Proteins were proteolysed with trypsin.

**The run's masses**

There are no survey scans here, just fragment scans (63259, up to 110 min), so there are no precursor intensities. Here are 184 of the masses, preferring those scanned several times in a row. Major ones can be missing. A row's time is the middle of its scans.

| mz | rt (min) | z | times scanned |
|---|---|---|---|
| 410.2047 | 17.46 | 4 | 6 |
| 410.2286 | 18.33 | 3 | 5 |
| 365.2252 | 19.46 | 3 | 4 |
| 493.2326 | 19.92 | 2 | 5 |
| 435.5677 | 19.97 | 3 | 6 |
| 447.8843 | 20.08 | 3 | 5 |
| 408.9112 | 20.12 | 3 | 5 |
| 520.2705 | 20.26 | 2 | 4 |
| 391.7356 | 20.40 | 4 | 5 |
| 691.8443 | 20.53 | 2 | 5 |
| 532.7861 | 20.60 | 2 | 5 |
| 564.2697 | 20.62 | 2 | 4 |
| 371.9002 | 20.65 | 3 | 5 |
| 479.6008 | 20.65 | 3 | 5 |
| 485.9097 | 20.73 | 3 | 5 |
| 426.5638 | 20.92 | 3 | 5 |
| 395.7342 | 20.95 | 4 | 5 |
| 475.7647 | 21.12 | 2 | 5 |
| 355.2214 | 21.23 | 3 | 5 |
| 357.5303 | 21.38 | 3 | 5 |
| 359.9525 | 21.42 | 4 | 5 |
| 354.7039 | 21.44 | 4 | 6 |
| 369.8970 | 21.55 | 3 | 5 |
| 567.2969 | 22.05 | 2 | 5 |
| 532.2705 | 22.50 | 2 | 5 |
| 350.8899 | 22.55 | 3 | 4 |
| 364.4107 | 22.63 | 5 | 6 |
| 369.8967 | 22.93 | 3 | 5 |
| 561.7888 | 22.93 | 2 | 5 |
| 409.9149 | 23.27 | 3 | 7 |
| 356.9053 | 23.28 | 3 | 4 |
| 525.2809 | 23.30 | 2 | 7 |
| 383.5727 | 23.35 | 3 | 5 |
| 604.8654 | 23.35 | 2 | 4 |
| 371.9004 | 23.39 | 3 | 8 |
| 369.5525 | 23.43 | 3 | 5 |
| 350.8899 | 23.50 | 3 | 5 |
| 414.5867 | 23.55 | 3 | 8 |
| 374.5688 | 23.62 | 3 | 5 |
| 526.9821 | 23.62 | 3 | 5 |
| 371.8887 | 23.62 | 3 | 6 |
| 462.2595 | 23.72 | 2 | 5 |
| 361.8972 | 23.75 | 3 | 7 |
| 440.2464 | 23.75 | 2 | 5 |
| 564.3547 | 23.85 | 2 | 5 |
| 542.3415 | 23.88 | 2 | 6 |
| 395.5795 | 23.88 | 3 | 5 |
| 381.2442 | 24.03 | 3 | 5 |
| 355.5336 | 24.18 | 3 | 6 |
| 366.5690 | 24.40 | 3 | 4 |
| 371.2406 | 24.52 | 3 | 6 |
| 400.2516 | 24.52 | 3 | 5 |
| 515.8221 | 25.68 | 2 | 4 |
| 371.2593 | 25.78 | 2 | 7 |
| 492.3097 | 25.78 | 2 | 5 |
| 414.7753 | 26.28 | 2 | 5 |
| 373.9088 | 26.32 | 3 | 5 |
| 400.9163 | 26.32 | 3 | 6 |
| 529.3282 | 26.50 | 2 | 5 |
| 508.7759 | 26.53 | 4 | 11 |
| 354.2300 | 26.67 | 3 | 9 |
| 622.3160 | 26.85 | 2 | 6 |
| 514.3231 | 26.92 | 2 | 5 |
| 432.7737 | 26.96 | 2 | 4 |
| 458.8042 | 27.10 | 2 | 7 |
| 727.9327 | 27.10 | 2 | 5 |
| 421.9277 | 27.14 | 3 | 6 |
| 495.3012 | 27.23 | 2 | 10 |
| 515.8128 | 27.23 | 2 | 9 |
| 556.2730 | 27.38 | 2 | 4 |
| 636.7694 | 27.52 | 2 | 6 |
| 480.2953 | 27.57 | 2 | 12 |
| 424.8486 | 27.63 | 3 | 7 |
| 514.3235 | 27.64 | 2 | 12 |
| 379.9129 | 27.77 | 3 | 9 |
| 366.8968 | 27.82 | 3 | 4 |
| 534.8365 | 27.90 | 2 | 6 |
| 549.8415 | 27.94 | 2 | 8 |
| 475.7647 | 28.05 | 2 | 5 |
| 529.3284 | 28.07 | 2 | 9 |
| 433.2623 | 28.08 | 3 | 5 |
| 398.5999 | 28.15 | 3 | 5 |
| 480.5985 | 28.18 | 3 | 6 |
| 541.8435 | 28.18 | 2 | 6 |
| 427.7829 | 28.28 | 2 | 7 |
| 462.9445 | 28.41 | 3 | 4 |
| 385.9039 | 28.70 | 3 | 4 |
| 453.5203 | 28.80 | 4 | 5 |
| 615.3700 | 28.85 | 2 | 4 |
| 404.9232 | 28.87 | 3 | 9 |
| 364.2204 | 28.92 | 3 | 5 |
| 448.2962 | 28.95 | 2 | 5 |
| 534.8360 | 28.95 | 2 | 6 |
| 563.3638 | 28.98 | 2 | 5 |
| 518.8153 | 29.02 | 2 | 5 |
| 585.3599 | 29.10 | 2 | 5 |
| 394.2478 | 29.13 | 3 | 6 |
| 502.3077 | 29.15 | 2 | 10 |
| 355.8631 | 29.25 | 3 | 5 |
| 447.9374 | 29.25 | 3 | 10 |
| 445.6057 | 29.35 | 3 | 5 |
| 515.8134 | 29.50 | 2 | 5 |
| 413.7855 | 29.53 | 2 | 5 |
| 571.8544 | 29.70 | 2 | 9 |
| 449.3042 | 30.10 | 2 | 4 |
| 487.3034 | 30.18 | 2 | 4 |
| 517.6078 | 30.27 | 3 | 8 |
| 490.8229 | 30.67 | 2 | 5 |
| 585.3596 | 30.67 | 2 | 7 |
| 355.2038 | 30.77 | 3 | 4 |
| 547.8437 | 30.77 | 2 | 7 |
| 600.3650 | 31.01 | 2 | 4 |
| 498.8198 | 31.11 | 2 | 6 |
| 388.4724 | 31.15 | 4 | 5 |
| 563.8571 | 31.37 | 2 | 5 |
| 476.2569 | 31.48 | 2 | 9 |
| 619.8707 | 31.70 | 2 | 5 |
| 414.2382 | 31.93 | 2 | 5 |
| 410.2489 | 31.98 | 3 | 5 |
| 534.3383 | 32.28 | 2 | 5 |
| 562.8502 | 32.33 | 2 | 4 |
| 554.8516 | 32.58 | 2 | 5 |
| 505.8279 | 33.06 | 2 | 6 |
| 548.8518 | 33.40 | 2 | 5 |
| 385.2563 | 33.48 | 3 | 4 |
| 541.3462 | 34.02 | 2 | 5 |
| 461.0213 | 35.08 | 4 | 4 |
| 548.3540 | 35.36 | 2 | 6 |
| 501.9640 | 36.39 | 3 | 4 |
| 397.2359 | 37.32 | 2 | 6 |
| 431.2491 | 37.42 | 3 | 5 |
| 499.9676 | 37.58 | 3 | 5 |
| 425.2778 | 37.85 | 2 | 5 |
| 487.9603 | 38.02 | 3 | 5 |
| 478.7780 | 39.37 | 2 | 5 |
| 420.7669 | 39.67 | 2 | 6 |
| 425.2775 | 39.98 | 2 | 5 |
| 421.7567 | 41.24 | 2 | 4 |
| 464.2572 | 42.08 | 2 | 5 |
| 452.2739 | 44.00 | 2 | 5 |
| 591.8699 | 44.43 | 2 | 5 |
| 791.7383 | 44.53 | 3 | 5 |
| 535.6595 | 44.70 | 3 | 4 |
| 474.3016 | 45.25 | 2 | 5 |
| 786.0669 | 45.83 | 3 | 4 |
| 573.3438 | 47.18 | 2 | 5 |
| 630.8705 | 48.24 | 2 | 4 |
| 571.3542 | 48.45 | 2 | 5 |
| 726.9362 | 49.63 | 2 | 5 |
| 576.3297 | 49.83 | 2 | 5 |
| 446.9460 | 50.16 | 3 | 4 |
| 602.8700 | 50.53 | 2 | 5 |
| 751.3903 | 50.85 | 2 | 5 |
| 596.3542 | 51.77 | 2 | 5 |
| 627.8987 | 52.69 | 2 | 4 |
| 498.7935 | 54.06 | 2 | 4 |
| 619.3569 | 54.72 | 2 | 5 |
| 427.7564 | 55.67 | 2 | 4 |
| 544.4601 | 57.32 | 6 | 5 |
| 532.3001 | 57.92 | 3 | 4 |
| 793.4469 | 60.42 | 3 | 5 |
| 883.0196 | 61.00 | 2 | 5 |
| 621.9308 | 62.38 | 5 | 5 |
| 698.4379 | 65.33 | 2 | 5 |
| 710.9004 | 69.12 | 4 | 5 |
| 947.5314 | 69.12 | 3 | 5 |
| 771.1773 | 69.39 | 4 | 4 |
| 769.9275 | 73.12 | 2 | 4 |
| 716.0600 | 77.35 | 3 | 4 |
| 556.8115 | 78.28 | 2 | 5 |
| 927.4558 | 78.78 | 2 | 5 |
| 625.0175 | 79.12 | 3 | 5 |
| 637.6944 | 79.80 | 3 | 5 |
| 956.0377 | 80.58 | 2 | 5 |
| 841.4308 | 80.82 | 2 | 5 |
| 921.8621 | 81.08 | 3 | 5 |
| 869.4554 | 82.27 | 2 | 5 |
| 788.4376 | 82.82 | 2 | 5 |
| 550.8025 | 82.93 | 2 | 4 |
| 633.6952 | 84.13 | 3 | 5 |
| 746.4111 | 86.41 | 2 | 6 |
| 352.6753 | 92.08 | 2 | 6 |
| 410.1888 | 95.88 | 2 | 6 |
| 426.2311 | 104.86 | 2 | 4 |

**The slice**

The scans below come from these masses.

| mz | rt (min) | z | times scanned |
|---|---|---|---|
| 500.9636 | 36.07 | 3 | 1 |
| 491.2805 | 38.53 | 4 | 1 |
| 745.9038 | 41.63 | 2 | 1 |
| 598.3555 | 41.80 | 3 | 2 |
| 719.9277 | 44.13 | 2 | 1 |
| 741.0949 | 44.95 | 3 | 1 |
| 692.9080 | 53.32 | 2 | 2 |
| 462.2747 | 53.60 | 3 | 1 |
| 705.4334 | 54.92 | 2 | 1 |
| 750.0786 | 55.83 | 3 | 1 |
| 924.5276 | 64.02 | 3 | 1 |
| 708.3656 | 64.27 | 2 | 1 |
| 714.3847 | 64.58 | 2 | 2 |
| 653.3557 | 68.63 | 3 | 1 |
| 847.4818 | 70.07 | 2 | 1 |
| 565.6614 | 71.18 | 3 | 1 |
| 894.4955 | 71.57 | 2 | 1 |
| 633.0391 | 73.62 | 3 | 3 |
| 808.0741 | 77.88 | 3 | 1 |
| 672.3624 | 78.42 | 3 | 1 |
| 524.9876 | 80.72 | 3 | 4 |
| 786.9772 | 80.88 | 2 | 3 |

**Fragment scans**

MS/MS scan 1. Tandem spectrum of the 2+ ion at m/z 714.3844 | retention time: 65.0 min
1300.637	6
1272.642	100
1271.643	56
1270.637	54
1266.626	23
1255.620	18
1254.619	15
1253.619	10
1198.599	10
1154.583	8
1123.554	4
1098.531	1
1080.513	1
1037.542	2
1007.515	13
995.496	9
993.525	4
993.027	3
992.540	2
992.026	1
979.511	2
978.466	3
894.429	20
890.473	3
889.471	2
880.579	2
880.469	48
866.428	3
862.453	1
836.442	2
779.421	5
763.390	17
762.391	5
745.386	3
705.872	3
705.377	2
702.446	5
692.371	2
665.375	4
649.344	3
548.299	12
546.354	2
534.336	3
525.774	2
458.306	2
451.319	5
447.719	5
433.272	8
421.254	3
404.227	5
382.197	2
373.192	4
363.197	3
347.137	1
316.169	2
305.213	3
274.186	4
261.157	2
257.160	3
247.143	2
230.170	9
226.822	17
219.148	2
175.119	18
Best candidate: [+304.2071]-QDTNMLFVR
Confidence: near certain
Could also be: n/a
Labelled peaks:
y1	175.119
y2-NH3	257.160
y2	274.186
tag ion	305.213
TNM internal	347.137
y3-NH3	404.227
y3	421.254
b1	433.272
y4	534.336
b2	548.299
b3	649.344
y5	665.375
parent-H2O²⁺	705.377
parent-NH3²⁺	705.872
b4-H2O	745.386
y6-NH3	762.391
b4	763.390
y6	779.421
y7-H2O	862.453
a5	866.428
y7	880.469
b5	894.429
y8-NH3	978.466
a6	979.511
y8	995.496
b6	1007.515
b7	1154.583

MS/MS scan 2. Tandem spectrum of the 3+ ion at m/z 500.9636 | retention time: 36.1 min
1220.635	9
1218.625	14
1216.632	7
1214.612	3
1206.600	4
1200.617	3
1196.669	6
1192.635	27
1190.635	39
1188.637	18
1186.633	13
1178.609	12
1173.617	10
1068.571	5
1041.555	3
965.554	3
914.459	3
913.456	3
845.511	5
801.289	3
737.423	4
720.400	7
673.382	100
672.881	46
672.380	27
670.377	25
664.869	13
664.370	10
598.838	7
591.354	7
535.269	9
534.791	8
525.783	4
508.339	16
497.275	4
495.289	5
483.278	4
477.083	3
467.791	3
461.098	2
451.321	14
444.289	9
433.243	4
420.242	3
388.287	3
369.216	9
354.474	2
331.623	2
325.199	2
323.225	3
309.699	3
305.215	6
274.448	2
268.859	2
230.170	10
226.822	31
Best candidate: [+304.2071]-RFEQQGK[+304.2071]
Confidence: very likely
Could also be: n/a
Labelled peaks:
tag ion	305.215
b3²⁺	369.216
b4²⁺	433.243
y1	451.321
parent-NH3³⁺	495.289
b5²⁺	497.275
y2	508.339
b6²⁺	525.783
b2-NH3	591.354
b3-NH3	720.400
b3	737.423

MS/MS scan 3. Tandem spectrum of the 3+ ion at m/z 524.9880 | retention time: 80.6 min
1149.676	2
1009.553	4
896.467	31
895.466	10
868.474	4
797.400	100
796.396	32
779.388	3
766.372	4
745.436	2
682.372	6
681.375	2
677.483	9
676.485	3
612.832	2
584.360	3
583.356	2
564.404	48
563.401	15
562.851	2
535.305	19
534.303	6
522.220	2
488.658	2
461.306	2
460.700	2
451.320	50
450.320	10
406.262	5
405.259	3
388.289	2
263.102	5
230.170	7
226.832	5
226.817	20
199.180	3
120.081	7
Best candidate: [+304.2071]-TEFDVILK[+304.2071]
Confidence: near certain
Could also be: n/a
Labelled peaks:
imm F	120.081
FD internal	263.102
b1	406.262
y1	451.320
b2	535.305
y2	564.404
y3	677.483
b3	682.372
b4-H2O	779.388
b4	797.400
a5	868.474
b5	896.467
b6	1009.553
y7-H2O	1149.676

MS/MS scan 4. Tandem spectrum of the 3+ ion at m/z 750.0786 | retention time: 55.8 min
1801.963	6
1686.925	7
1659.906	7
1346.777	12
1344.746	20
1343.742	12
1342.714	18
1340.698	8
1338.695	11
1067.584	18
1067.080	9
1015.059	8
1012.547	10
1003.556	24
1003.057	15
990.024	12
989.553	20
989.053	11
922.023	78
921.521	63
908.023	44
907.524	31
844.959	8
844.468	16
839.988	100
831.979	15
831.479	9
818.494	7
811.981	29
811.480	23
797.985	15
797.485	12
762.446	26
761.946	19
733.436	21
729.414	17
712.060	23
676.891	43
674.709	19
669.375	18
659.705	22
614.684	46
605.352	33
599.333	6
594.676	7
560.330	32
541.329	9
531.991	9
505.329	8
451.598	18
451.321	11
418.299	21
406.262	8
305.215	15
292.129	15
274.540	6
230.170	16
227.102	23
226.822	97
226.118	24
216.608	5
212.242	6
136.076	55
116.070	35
Best candidate: [+304.2071]-TRK[+304.2071]ENDLGVGYYQP
Confidence: near certain
Could also be: n/a
Labelled peaks:
y1	116.070
imm Y	136.076
y2-H2O	226.118
y2-NH3	227.102
tag ion	305.215
b1	406.262
b6²⁺	676.891
b7²⁺	733.436
b8²⁺	761.946
b8²⁺ isotope	762.446
b9²⁺	811.480
b9²⁺ isotope	811.981
b10-NH3²⁺	831.479
b10-NH3²⁺ isotope	831.979
b10²⁺	839.988
b11²⁺	921.521
b11²⁺ isotope	922.023
b12²⁺	1003.057
b12²⁺ isotope	1003.556
b13²⁺	1067.080
b13²⁺ isotope	1067.584

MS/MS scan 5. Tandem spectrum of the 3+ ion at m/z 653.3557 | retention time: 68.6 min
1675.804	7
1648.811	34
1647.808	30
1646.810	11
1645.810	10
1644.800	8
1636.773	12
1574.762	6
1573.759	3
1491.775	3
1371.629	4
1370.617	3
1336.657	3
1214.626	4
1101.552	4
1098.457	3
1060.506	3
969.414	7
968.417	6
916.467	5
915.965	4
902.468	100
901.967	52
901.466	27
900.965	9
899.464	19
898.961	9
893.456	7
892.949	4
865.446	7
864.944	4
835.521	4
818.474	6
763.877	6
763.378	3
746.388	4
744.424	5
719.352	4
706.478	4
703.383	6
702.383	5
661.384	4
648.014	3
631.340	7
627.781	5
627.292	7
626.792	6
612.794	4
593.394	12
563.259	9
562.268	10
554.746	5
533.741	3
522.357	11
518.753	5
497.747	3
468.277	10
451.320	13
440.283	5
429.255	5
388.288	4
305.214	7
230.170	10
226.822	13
Best candidate: [+304.2071]-YYLGNADEIAAK[+304.2071] with a sodium ion in place of a proton (+21.982 Da); the site is not settled
Confidence: toss-up
Could also be: n/a
Labelled peaks:
tag ion	305.214
a1	440.283
y1	451.320
b1	468.277
y2	522.357
y3	593.394
b2	631.340
y4	706.478
b3	744.424
y5	835.521
y9	1214.626

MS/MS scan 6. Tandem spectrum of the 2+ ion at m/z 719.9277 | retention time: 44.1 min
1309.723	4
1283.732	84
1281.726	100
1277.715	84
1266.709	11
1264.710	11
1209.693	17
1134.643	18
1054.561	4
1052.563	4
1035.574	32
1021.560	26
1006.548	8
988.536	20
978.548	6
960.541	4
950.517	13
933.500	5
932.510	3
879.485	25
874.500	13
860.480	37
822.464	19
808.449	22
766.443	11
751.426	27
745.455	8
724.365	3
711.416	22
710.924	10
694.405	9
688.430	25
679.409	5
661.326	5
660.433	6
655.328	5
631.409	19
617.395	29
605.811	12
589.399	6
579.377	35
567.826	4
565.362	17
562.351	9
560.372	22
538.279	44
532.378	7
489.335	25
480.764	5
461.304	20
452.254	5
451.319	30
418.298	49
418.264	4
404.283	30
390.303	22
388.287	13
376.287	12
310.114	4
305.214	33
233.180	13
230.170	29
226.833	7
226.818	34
Best candidate: [+304.2071]-VGVAGGENK[+304.2071]
Confidence: near certain
Could also be: n/a
Labelled peaks:
tag ion	305.214
a1	376.287
b1	404.283
y1	451.319
b2	461.304
a3	532.378
b3	560.372
y2	565.362
b4	631.409
a5	660.433
b5	688.430
y3	694.405
parent-H2O²⁺	710.924
parent-NH3²⁺	711.416
b6	745.455
y4	751.426
y5	808.449
b7	874.500
y6	879.485
y7-H2O	960.541
y7	978.548
b8	988.536
y8	1035.574
Likely also present: [+304.2071]-LAQAGDQK[+304.2071], charge 2, m/z 719.93; its peaks: b2 489.335, y2 579.377, b3 617.395, y5 822.464, b6 860.480, y6 950.517, y7 1021.560

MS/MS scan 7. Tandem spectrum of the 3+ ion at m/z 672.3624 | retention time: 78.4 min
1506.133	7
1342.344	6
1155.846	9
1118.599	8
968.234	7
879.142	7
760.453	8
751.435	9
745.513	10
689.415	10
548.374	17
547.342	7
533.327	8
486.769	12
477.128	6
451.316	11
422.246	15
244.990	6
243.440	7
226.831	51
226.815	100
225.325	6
Best candidate: not identified

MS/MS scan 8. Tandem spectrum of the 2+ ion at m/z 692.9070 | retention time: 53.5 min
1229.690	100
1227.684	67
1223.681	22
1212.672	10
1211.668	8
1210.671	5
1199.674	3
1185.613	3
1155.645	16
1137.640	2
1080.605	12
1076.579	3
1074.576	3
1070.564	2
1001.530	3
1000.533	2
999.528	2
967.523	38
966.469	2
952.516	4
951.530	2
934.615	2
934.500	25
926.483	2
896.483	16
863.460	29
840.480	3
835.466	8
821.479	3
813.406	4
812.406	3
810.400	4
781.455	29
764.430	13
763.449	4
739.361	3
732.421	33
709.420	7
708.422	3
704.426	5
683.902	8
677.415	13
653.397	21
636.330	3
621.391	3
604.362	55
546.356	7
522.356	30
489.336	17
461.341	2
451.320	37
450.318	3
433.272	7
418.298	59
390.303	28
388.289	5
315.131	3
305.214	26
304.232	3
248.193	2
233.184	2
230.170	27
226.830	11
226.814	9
Best candidate: [+304.2071]-IADQMAK[+304.2071]
Confidence: near certain
Could also be: n/a
Labelled peaks:
tag ion	305.214
ADQ internal	315.131
a1	390.303
b1	418.298
y1	451.320
a2	461.341
b2	489.336
y2	522.356
b3	604.362
y3	653.397
parent-H2O²⁺	683.902
a4	704.426
b4	732.421
y4-H2O	763.449
y4-NH3	764.430
y4	781.455
a5	835.466
b5	863.460
y5	896.483
b6	934.500
y6	967.523

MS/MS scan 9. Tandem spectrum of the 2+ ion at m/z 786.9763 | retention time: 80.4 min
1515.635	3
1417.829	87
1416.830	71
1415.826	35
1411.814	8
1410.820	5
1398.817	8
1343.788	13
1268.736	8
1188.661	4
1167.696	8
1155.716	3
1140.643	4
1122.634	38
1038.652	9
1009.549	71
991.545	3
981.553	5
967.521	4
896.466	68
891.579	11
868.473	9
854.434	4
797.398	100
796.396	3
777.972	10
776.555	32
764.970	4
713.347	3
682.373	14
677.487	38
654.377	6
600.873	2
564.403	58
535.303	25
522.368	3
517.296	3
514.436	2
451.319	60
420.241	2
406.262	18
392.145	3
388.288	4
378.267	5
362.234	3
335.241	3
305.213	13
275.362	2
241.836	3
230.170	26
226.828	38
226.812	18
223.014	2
Same neutral mass as scan 3, at another charge and at about the same time. Recurring here: that scan's b2, b3, b4, b5, b6, y1, y2 and y3.
Best candidate: [+304.2071]-TEFDVILK[+304.2071]
Confidence: near certain
Could also be: n/a
Labelled peaks:
tag ion	305.213
a1	378.267
EFD internal	392.145
b1	406.262
y1	451.319
b2-H2O	517.296
b2	535.303
y2	564.403
a3	654.377
y3	677.487
b3	682.373
y4	776.555
parent-H2O²⁺	777.972
b4	797.398
a5	868.473
y5	891.579
b5	896.466
a6	981.553
b6-H2O	991.545
b6	1009.549
y6	1038.652
b7	1122.634
y7	1167.696

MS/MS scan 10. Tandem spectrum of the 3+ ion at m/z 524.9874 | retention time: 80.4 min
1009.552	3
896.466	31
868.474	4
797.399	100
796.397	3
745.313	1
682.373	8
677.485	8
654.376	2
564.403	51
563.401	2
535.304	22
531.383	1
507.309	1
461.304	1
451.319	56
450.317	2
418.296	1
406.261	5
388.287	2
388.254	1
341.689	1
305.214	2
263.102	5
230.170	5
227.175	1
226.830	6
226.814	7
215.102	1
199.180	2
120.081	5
The same precursor as scan 3 and at about the same time. The peaks in common include scan 3's b2, b3, b4, b5, b6, y1, y2 and y3.
Best candidate: [+304.2071]-TEFDVILK[+304.2071]
Confidence: near certain
Could also be: n/a
Labelled peaks:
imm F	120.081
IL-CO internal	199.180
DV internal	215.102
IL internal	227.175
FD internal	263.102
tag ion	305.214
b1	406.261
y1	451.319
a2	507.309
b2	535.304
y2	564.403
a3	654.376
y3	677.485
b3	682.373
b4	797.399
a5	868.474
b5	896.466
b6	1009.552

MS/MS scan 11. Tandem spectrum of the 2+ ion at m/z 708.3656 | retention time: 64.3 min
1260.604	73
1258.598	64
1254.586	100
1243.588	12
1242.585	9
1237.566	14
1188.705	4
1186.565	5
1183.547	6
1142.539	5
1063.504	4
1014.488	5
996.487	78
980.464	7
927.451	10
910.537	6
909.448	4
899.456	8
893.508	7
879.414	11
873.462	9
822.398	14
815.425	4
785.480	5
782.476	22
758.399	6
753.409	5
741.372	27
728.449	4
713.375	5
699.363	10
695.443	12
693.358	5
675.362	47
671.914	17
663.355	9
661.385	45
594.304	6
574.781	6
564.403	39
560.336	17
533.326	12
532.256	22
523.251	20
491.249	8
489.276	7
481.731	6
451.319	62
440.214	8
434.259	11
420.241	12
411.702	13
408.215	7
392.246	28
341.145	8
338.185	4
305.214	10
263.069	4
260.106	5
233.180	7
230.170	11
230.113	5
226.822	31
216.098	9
Best candidate: [+304.2071]-DSSFWSQVR
Confidence: near certain
Could also be: n/a
Labelled peaks:
tag ion	305.214
y5²⁺	338.185
a1	392.246
b1	420.241
y4	489.276
b3	594.304
y5	675.362
parent-H2O²⁺	699.363
a4	713.375
b4	741.372
a5	899.456
y7	909.448
b5	927.451
y8	996.487
b6	1014.488
b7	1142.539
Likely also present: [+304.2071]-SPADM[+15.9949]GTTMQSMLK[+304.2071], charge 3, m/z 708.03; its peaks: y1 451.319, b3 560.336, y2 564.403, y3 695.443, y4 782.476, b5 822.398, b6 879.414, y5 910.537, b7 980.464

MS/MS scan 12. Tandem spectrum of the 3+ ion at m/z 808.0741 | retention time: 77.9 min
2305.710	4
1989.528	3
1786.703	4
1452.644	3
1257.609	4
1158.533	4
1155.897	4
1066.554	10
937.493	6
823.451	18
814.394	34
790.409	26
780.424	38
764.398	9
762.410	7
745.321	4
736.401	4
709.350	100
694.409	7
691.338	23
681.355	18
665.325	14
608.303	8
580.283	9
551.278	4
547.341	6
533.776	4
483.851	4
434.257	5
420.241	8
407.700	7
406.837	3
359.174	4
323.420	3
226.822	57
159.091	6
Best candidate: [+304.2071]-EIFEWGVVQTDPHAGNYR
Confidence: near certain
Could also be: n/a
Labelled peaks:
imm W	159.091
y6²⁺	359.174
y7²⁺	407.700
b1	434.257
b2	547.341
y5	580.283
b3	694.409
y7	814.394
b4	823.451
b6	1066.554
y10	1158.533

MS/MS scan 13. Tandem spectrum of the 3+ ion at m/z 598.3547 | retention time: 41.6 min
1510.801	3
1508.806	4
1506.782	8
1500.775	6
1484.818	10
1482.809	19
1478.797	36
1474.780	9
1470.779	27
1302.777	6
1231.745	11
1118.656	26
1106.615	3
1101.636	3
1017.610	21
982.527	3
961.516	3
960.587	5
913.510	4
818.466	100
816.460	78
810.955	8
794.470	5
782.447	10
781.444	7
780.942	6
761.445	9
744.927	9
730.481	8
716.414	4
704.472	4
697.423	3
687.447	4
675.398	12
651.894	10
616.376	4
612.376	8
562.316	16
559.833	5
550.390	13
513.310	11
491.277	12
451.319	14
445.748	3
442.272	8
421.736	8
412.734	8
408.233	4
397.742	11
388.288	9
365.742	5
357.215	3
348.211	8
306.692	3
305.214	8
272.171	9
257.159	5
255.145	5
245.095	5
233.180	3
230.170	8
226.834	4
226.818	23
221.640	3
Best candidate: [+304.2071]-GEALTGGAQK[+304.2071]PR
Confidence: near certain
Could also be: n/a
Labelled peaks:
y2-NH3	255.145
y2	272.171
tag ion	305.214
b2	491.277
y8²⁺	559.833
b3	562.316
y9²⁺	616.376
y10²⁺	651.894
b4	675.398
y3-NH3	687.447
y3	704.472
y11²⁺	716.414
b10²⁺	761.445
y6	960.587
y7	1017.610
y8-NH3	1101.636
y8	1118.656
y9	1231.745
y10	1302.777

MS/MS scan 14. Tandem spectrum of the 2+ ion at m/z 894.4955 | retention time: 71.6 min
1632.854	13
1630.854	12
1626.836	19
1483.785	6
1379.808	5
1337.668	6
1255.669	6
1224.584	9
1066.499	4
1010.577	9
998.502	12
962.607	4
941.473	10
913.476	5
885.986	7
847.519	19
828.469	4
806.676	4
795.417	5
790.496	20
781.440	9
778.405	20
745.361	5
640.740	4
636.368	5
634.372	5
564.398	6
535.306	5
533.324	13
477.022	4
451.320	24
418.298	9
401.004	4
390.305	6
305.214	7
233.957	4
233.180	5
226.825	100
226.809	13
Best candidate: [+304.2071]-LDMNYGPEIK[+304.2071]
Confidence: near certain
Could also be: n/a
Labelled peaks:
tag ion	305.214
a1	390.305
b1	418.298
y1	451.320
b2	533.324
y2	564.398
a3	636.368
b4	778.405
y4	790.496
y5	847.519
parent-NH3²⁺	885.986
a5	913.476
b5	941.473
y6	1010.577
b8	1224.584
y8	1255.669
b9	1337.668

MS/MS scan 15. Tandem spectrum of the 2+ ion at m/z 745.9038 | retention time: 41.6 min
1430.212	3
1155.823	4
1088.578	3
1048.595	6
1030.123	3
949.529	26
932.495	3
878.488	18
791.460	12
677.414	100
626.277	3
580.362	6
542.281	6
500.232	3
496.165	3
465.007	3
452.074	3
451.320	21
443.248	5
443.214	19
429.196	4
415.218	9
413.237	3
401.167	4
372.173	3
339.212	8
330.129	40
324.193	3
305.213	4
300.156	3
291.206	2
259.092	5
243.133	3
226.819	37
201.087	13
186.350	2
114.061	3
Best candidate: AEEIVASNPEK[+304.2071]
Confidence: near certain
Could also be: n/a
Labelled peaks:
b2	201.087
EI internal	243.133
EE internal	259.092
tag ion	305.213
b3	330.129
EIVA internal	413.237
a4	415.218
b4	443.214
y1	451.320
b5	542.281
y2	580.362
y3	677.414
y4	791.460
y5	878.488
y6-NH3	932.495
y6	949.529
y7	1048.595

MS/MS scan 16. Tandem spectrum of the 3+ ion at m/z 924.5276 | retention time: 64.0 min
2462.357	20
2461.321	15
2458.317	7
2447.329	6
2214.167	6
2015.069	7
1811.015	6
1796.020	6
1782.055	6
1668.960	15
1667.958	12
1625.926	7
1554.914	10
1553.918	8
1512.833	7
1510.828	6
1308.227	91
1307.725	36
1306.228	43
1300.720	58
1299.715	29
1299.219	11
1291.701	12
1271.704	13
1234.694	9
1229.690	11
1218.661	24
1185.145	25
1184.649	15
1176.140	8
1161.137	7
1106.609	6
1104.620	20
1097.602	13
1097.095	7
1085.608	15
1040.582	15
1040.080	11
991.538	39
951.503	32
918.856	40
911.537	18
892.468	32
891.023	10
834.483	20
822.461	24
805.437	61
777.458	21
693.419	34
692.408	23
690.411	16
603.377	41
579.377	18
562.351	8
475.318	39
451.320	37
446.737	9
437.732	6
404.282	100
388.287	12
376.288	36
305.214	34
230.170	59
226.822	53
Best candidate: [+304.2071]-VAQSDSVINGLK[+304.2071]EENQK[+304.2071]
Confidence: near certain
Could also be: n/a
Labelled peaks:
tag ion	305.214
a1	376.288
b1	404.282
y1	451.320
b2	475.318
y2-NH3	562.351
y2	579.377
b3	603.377
b4	690.411
y6²⁺	692.408
y3	693.419
y8²⁺	777.458
b5	805.437
y4	822.461
y9²⁺	834.483
y10²⁺	891.023
b6	892.468
parent-NH3³⁺	918.856
y5	951.503
b7	991.538
b14²⁺	1040.080
b14²⁺ isotope	1040.582
b15²⁺	1097.095
b15²⁺ isotope	1097.602
b8	1104.620
b16²⁺	1161.137
y16-NH3²⁺	1176.140
y16²⁺	1184.649
y16²⁺ isotope	1185.145
b9	1218.661
y8	1553.918
y8 isotope	1554.914
y9	1667.958
y9 isotope	1668.960

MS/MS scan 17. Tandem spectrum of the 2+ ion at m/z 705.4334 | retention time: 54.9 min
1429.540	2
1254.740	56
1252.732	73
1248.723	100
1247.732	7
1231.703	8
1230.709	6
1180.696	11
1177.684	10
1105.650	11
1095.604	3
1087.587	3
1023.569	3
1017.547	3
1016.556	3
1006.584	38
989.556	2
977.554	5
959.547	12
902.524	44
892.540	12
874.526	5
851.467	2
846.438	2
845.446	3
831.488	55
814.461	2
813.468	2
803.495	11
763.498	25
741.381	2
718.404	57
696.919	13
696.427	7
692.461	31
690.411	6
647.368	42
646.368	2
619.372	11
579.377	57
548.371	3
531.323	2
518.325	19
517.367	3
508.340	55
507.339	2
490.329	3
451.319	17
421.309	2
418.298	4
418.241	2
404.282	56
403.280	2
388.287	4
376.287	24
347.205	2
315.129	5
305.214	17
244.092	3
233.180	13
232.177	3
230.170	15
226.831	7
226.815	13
Best candidate: [+304.2071]-VNEALAGK[+304.2071]
Confidence: near certain
Could also be: n/a
Labelled peaks:
NE internal	244.092
tag ion	305.214
NEA internal	315.129
a1	376.287
b1	404.282
y1	451.319
a2	490.329
y2	508.340
b2	518.325
y3	579.377
a3	619.372
b3	647.368
a4	690.411
y4	692.461
parent-H2O²⁺	696.427
parent-NH3²⁺	696.919
b4	718.404
y5	763.498
a5	803.495
b5-NH3	814.461
b5	831.488
y6-H2O	874.526
y6	892.540
b6	902.524
b7	959.547
y7-NH3	989.556
y7	1006.584

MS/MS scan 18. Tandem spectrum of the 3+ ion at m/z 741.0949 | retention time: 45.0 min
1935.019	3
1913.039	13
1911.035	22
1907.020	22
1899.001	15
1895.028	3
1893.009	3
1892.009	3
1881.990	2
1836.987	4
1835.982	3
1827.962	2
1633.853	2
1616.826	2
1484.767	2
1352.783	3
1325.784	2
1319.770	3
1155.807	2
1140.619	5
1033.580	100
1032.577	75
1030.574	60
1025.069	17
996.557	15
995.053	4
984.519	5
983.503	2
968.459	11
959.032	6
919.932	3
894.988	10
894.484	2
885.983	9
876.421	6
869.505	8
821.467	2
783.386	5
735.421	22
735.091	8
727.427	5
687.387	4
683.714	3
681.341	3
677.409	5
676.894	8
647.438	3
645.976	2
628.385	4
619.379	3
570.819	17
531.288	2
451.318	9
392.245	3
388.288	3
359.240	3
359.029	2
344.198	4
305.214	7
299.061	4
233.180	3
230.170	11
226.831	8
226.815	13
Best candidate: [+304.2071]-K[+304.2071]SAADRDAAFEK[+304.2071]
Confidence: near certain
Could also be: n/a
Labelled peaks:
tag ion	305.214
y1	451.318
y7²⁺	570.819
b6²⁺	619.379
b7²⁺	676.894
y3	727.427
parent-H2O³⁺	735.091
parent-NH3³⁺	735.421
b10²⁺	821.467
y5	869.505
b11²⁺	885.983
y6	984.519
y7	1140.619
b7	1352.783
y11	1484.767

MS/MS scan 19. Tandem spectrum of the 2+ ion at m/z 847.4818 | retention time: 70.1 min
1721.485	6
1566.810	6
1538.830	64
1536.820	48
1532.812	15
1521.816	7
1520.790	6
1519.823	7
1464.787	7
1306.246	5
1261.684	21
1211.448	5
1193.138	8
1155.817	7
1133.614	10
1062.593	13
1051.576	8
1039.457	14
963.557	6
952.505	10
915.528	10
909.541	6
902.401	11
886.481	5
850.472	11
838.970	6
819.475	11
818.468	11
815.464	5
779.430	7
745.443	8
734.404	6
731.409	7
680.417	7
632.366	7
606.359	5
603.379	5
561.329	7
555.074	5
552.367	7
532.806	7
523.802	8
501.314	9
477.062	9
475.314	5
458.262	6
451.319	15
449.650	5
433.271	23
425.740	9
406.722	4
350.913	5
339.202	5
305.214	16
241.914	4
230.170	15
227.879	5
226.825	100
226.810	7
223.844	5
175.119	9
Best candidate: [+304.2071]-QQAFALTEVVQR
Confidence: near certain
Could also be: n/a
Labelled peaks:
y1	175.119
tag ion	305.214
b1	433.271
y8²⁺	458.262
y4	501.314
b2	561.329
b3	632.366
y6	731.409
b4	779.430
parent-NH3²⁺	838.970
b5	850.472
y8	915.528
b6	963.557
y9	1062.593
y10	1133.614
y11	1261.684
b11	1519.823
Likely also present: [+304.2071]-VAQEYGVPLQLHSGSGFYER, charge 3, m/z 847.77; its peaks: b2 475.314, b3 603.379, y8 902.401, b6 952.505, y9 1039.457, b7 1051.576

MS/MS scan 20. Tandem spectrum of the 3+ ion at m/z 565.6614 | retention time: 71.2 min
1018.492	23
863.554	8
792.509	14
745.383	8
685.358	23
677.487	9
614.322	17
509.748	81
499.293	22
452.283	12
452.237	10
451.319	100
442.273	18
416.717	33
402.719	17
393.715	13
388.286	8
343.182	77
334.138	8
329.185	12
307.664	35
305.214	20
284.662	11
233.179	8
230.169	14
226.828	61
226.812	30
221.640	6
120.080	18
Best candidate: [+304.2071]-HGN[+0.9840]AFADLIK[+304.2071]
Confidence: near certain
Could also be: n/a
Labelled peaks:
imm F	120.080
b1²⁺	221.640
tag ion	305.214
b3²⁺	307.664
N[+0.9840]AF internal	334.138
b4²⁺	343.182
b5²⁺	416.717
b1	442.273
y1	451.319
b6²⁺	452.237
b2	499.293
b7²⁺	509.748
b3	614.322
y3	677.487
b4	685.358
y4	792.509
y5	863.554
b7	1018.492

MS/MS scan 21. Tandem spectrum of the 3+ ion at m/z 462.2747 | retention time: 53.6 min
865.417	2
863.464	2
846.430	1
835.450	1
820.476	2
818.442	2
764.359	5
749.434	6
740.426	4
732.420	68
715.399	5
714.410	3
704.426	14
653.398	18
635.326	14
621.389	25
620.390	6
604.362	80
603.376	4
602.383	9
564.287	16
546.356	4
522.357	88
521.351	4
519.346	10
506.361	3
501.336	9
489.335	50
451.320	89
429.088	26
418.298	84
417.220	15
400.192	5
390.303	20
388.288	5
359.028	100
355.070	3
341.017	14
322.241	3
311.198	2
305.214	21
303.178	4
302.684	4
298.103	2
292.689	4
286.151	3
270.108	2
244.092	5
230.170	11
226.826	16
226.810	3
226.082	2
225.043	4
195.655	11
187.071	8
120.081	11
Same neutral mass as scan 8, in a different charge state and at about the same time. Recurring here: that scan's b1, b2, b3, b4, b5, y1, y2 and y3.
Best candidate: [+304.2071]-IADQMAK[+304.2071]
Confidence: near certain
Could also be: n/a
Labelled peaks:
AD internal	187.071
DQ internal	244.092
tag ion	305.214
a1	390.303
b1	418.298
y1	451.320
b2	489.335
y2	522.357
b3	604.362
y3	653.398
a4	704.426
b4-H2O	714.410
b4-NH3	715.399
b4	732.420
b5-NH3	846.430
b5	863.464
Likely also present: [+304.2071]-ITTEAFNQR, charge 3, m/z 461.92; its peaks: y2 303.178, y3 417.220, b2 519.346, y4 564.287, b3 620.390, y5 635.326, b4 749.434, b5 820.476, y7 865.417

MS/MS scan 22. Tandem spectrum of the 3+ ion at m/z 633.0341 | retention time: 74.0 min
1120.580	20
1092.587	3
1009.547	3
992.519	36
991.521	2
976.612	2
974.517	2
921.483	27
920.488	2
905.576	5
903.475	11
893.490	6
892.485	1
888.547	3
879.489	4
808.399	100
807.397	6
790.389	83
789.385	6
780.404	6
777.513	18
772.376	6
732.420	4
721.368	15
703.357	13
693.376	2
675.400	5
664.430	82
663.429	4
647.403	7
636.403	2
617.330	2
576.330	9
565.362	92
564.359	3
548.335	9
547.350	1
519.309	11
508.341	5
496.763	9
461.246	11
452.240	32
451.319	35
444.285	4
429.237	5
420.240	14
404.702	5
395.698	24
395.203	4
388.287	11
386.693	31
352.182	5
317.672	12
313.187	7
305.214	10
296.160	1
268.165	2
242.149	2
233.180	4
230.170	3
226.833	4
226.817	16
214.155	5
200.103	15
Best candidate: [+304.2071]-DVDSSIAQIVNK[+304.2071]
Confidence: near certain
Could also be: n/a
Labelled peaks:
AQ internal	200.103
QI-CO internal	214.155
QI internal	242.149
tag ion	305.214
IAQ internal	313.187
b1	420.240
y1	451.319
b2	519.309
y2-H2O	547.350
y2-NH3	548.335
y2	565.362
y3-NH3	647.403
y3	664.430
a4	693.376
b4-H2O	703.357
b4	721.368
y4	777.513
a5	780.404
b5-H2O	790.389
b5	808.399
y5-NH3	888.547
a6	893.490
b6-H2O	903.475
y5	905.576
b6	921.483
b7-H2O	974.517
y6	976.612
b7	992.519
a8	1092.587
b8	1120.580

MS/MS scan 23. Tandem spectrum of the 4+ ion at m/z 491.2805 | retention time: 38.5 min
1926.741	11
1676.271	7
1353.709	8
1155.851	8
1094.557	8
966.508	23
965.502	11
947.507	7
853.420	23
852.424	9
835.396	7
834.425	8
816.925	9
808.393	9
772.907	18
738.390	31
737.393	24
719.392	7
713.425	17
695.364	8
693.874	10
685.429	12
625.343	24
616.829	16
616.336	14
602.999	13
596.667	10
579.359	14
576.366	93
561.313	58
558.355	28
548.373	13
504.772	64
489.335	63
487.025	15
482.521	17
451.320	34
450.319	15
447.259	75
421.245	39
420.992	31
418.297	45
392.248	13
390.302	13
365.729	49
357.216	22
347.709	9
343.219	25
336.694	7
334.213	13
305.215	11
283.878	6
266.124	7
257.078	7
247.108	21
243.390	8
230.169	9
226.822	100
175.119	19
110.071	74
Best candidate: [+304.2071]-IASHQLN[+0.9840]GK[+304.2071]NDR
Confidence: near certain
Could also be: n/a
Labelled peaks:
imm H	110.071
y1	175.119
HQ internal	266.124
tag ion	305.215
b4²⁺	357.216
a1	390.302
b1	418.297
b5²⁺	421.245
y5²⁺	447.259
parent-NH3⁴⁺	487.025
b2	489.335
y6²⁺	504.772
a3	548.373
b3-H2O	558.355
y7²⁺	561.313
b3	576.366
b11³⁺	596.667
y8-H2O²⁺	616.336
y8-NH3²⁺	616.829
y8²⁺	625.343
a4	685.429
y9²⁺	693.874
b4	713.425
y10²⁺	737.393
y11²⁺	772.907

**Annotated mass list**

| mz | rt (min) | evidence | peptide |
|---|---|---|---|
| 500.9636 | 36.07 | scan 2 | [+304.2071]-RFEQQGK[+304.2071] |
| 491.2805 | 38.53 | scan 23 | [+304.2071]-IASHQLN[+0.9840]GK[+304.2071]NDR |
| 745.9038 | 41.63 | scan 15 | AEEIVASNPEK[+304.2071] |
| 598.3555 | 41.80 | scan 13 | [+304.2071]-GEALTGGAQK[+304.2071]PR |
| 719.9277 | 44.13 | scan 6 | [+304.2071]-VGVAGGENK[+304.2071] |
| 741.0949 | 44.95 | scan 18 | [+304.2071]-K[+304.2071]SAADRDAAFEK[+304.2071] |
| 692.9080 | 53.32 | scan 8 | [+304.2071]-IADQMAK[+304.2071] |
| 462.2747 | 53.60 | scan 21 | [+304.2071]-IADQMAK[+304.2071] |
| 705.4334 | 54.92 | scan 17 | [+304.2071]-VNEALAGK[+304.2071] |
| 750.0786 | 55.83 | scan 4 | [+304.2071]-TRK[+304.2071]ENDLGVGYYQP |
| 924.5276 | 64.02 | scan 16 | [+304.2071]-VAQSDSVINGLK[+304.2071]EENQK[+304.2071] |
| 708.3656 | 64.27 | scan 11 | [+304.2071]-DSSFWSQVR |
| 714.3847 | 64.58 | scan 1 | [+304.2071]-QDTNMLFVR |
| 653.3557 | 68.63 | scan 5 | [+304.2071]-YYLGNADEIAAK[+304.2071] and a sodium ion in place of a proton (+21.982 Da), position not fixed by the fragments (only a guess) |
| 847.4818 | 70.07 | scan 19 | [+304.2071]-QQAFALTEVVQR |
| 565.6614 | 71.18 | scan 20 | [+304.2071]-HGN[+0.9840]AFADLIK[+304.2071] |
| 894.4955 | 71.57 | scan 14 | [+304.2071]-LDMNYGPEIK[+304.2071] |
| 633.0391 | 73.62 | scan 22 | [+304.2071]-DVDSSIAQIVNK[+304.2071] |
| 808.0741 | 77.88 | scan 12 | [+304.2071]-EIFEWGVVQTDPHAGNYR |
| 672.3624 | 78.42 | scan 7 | not assigned |
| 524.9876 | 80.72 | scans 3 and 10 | [+304.2071]-TEFDVILK[+304.2071] |
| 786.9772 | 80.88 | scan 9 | [+304.2071]-TEFDVILK[+304.2071] |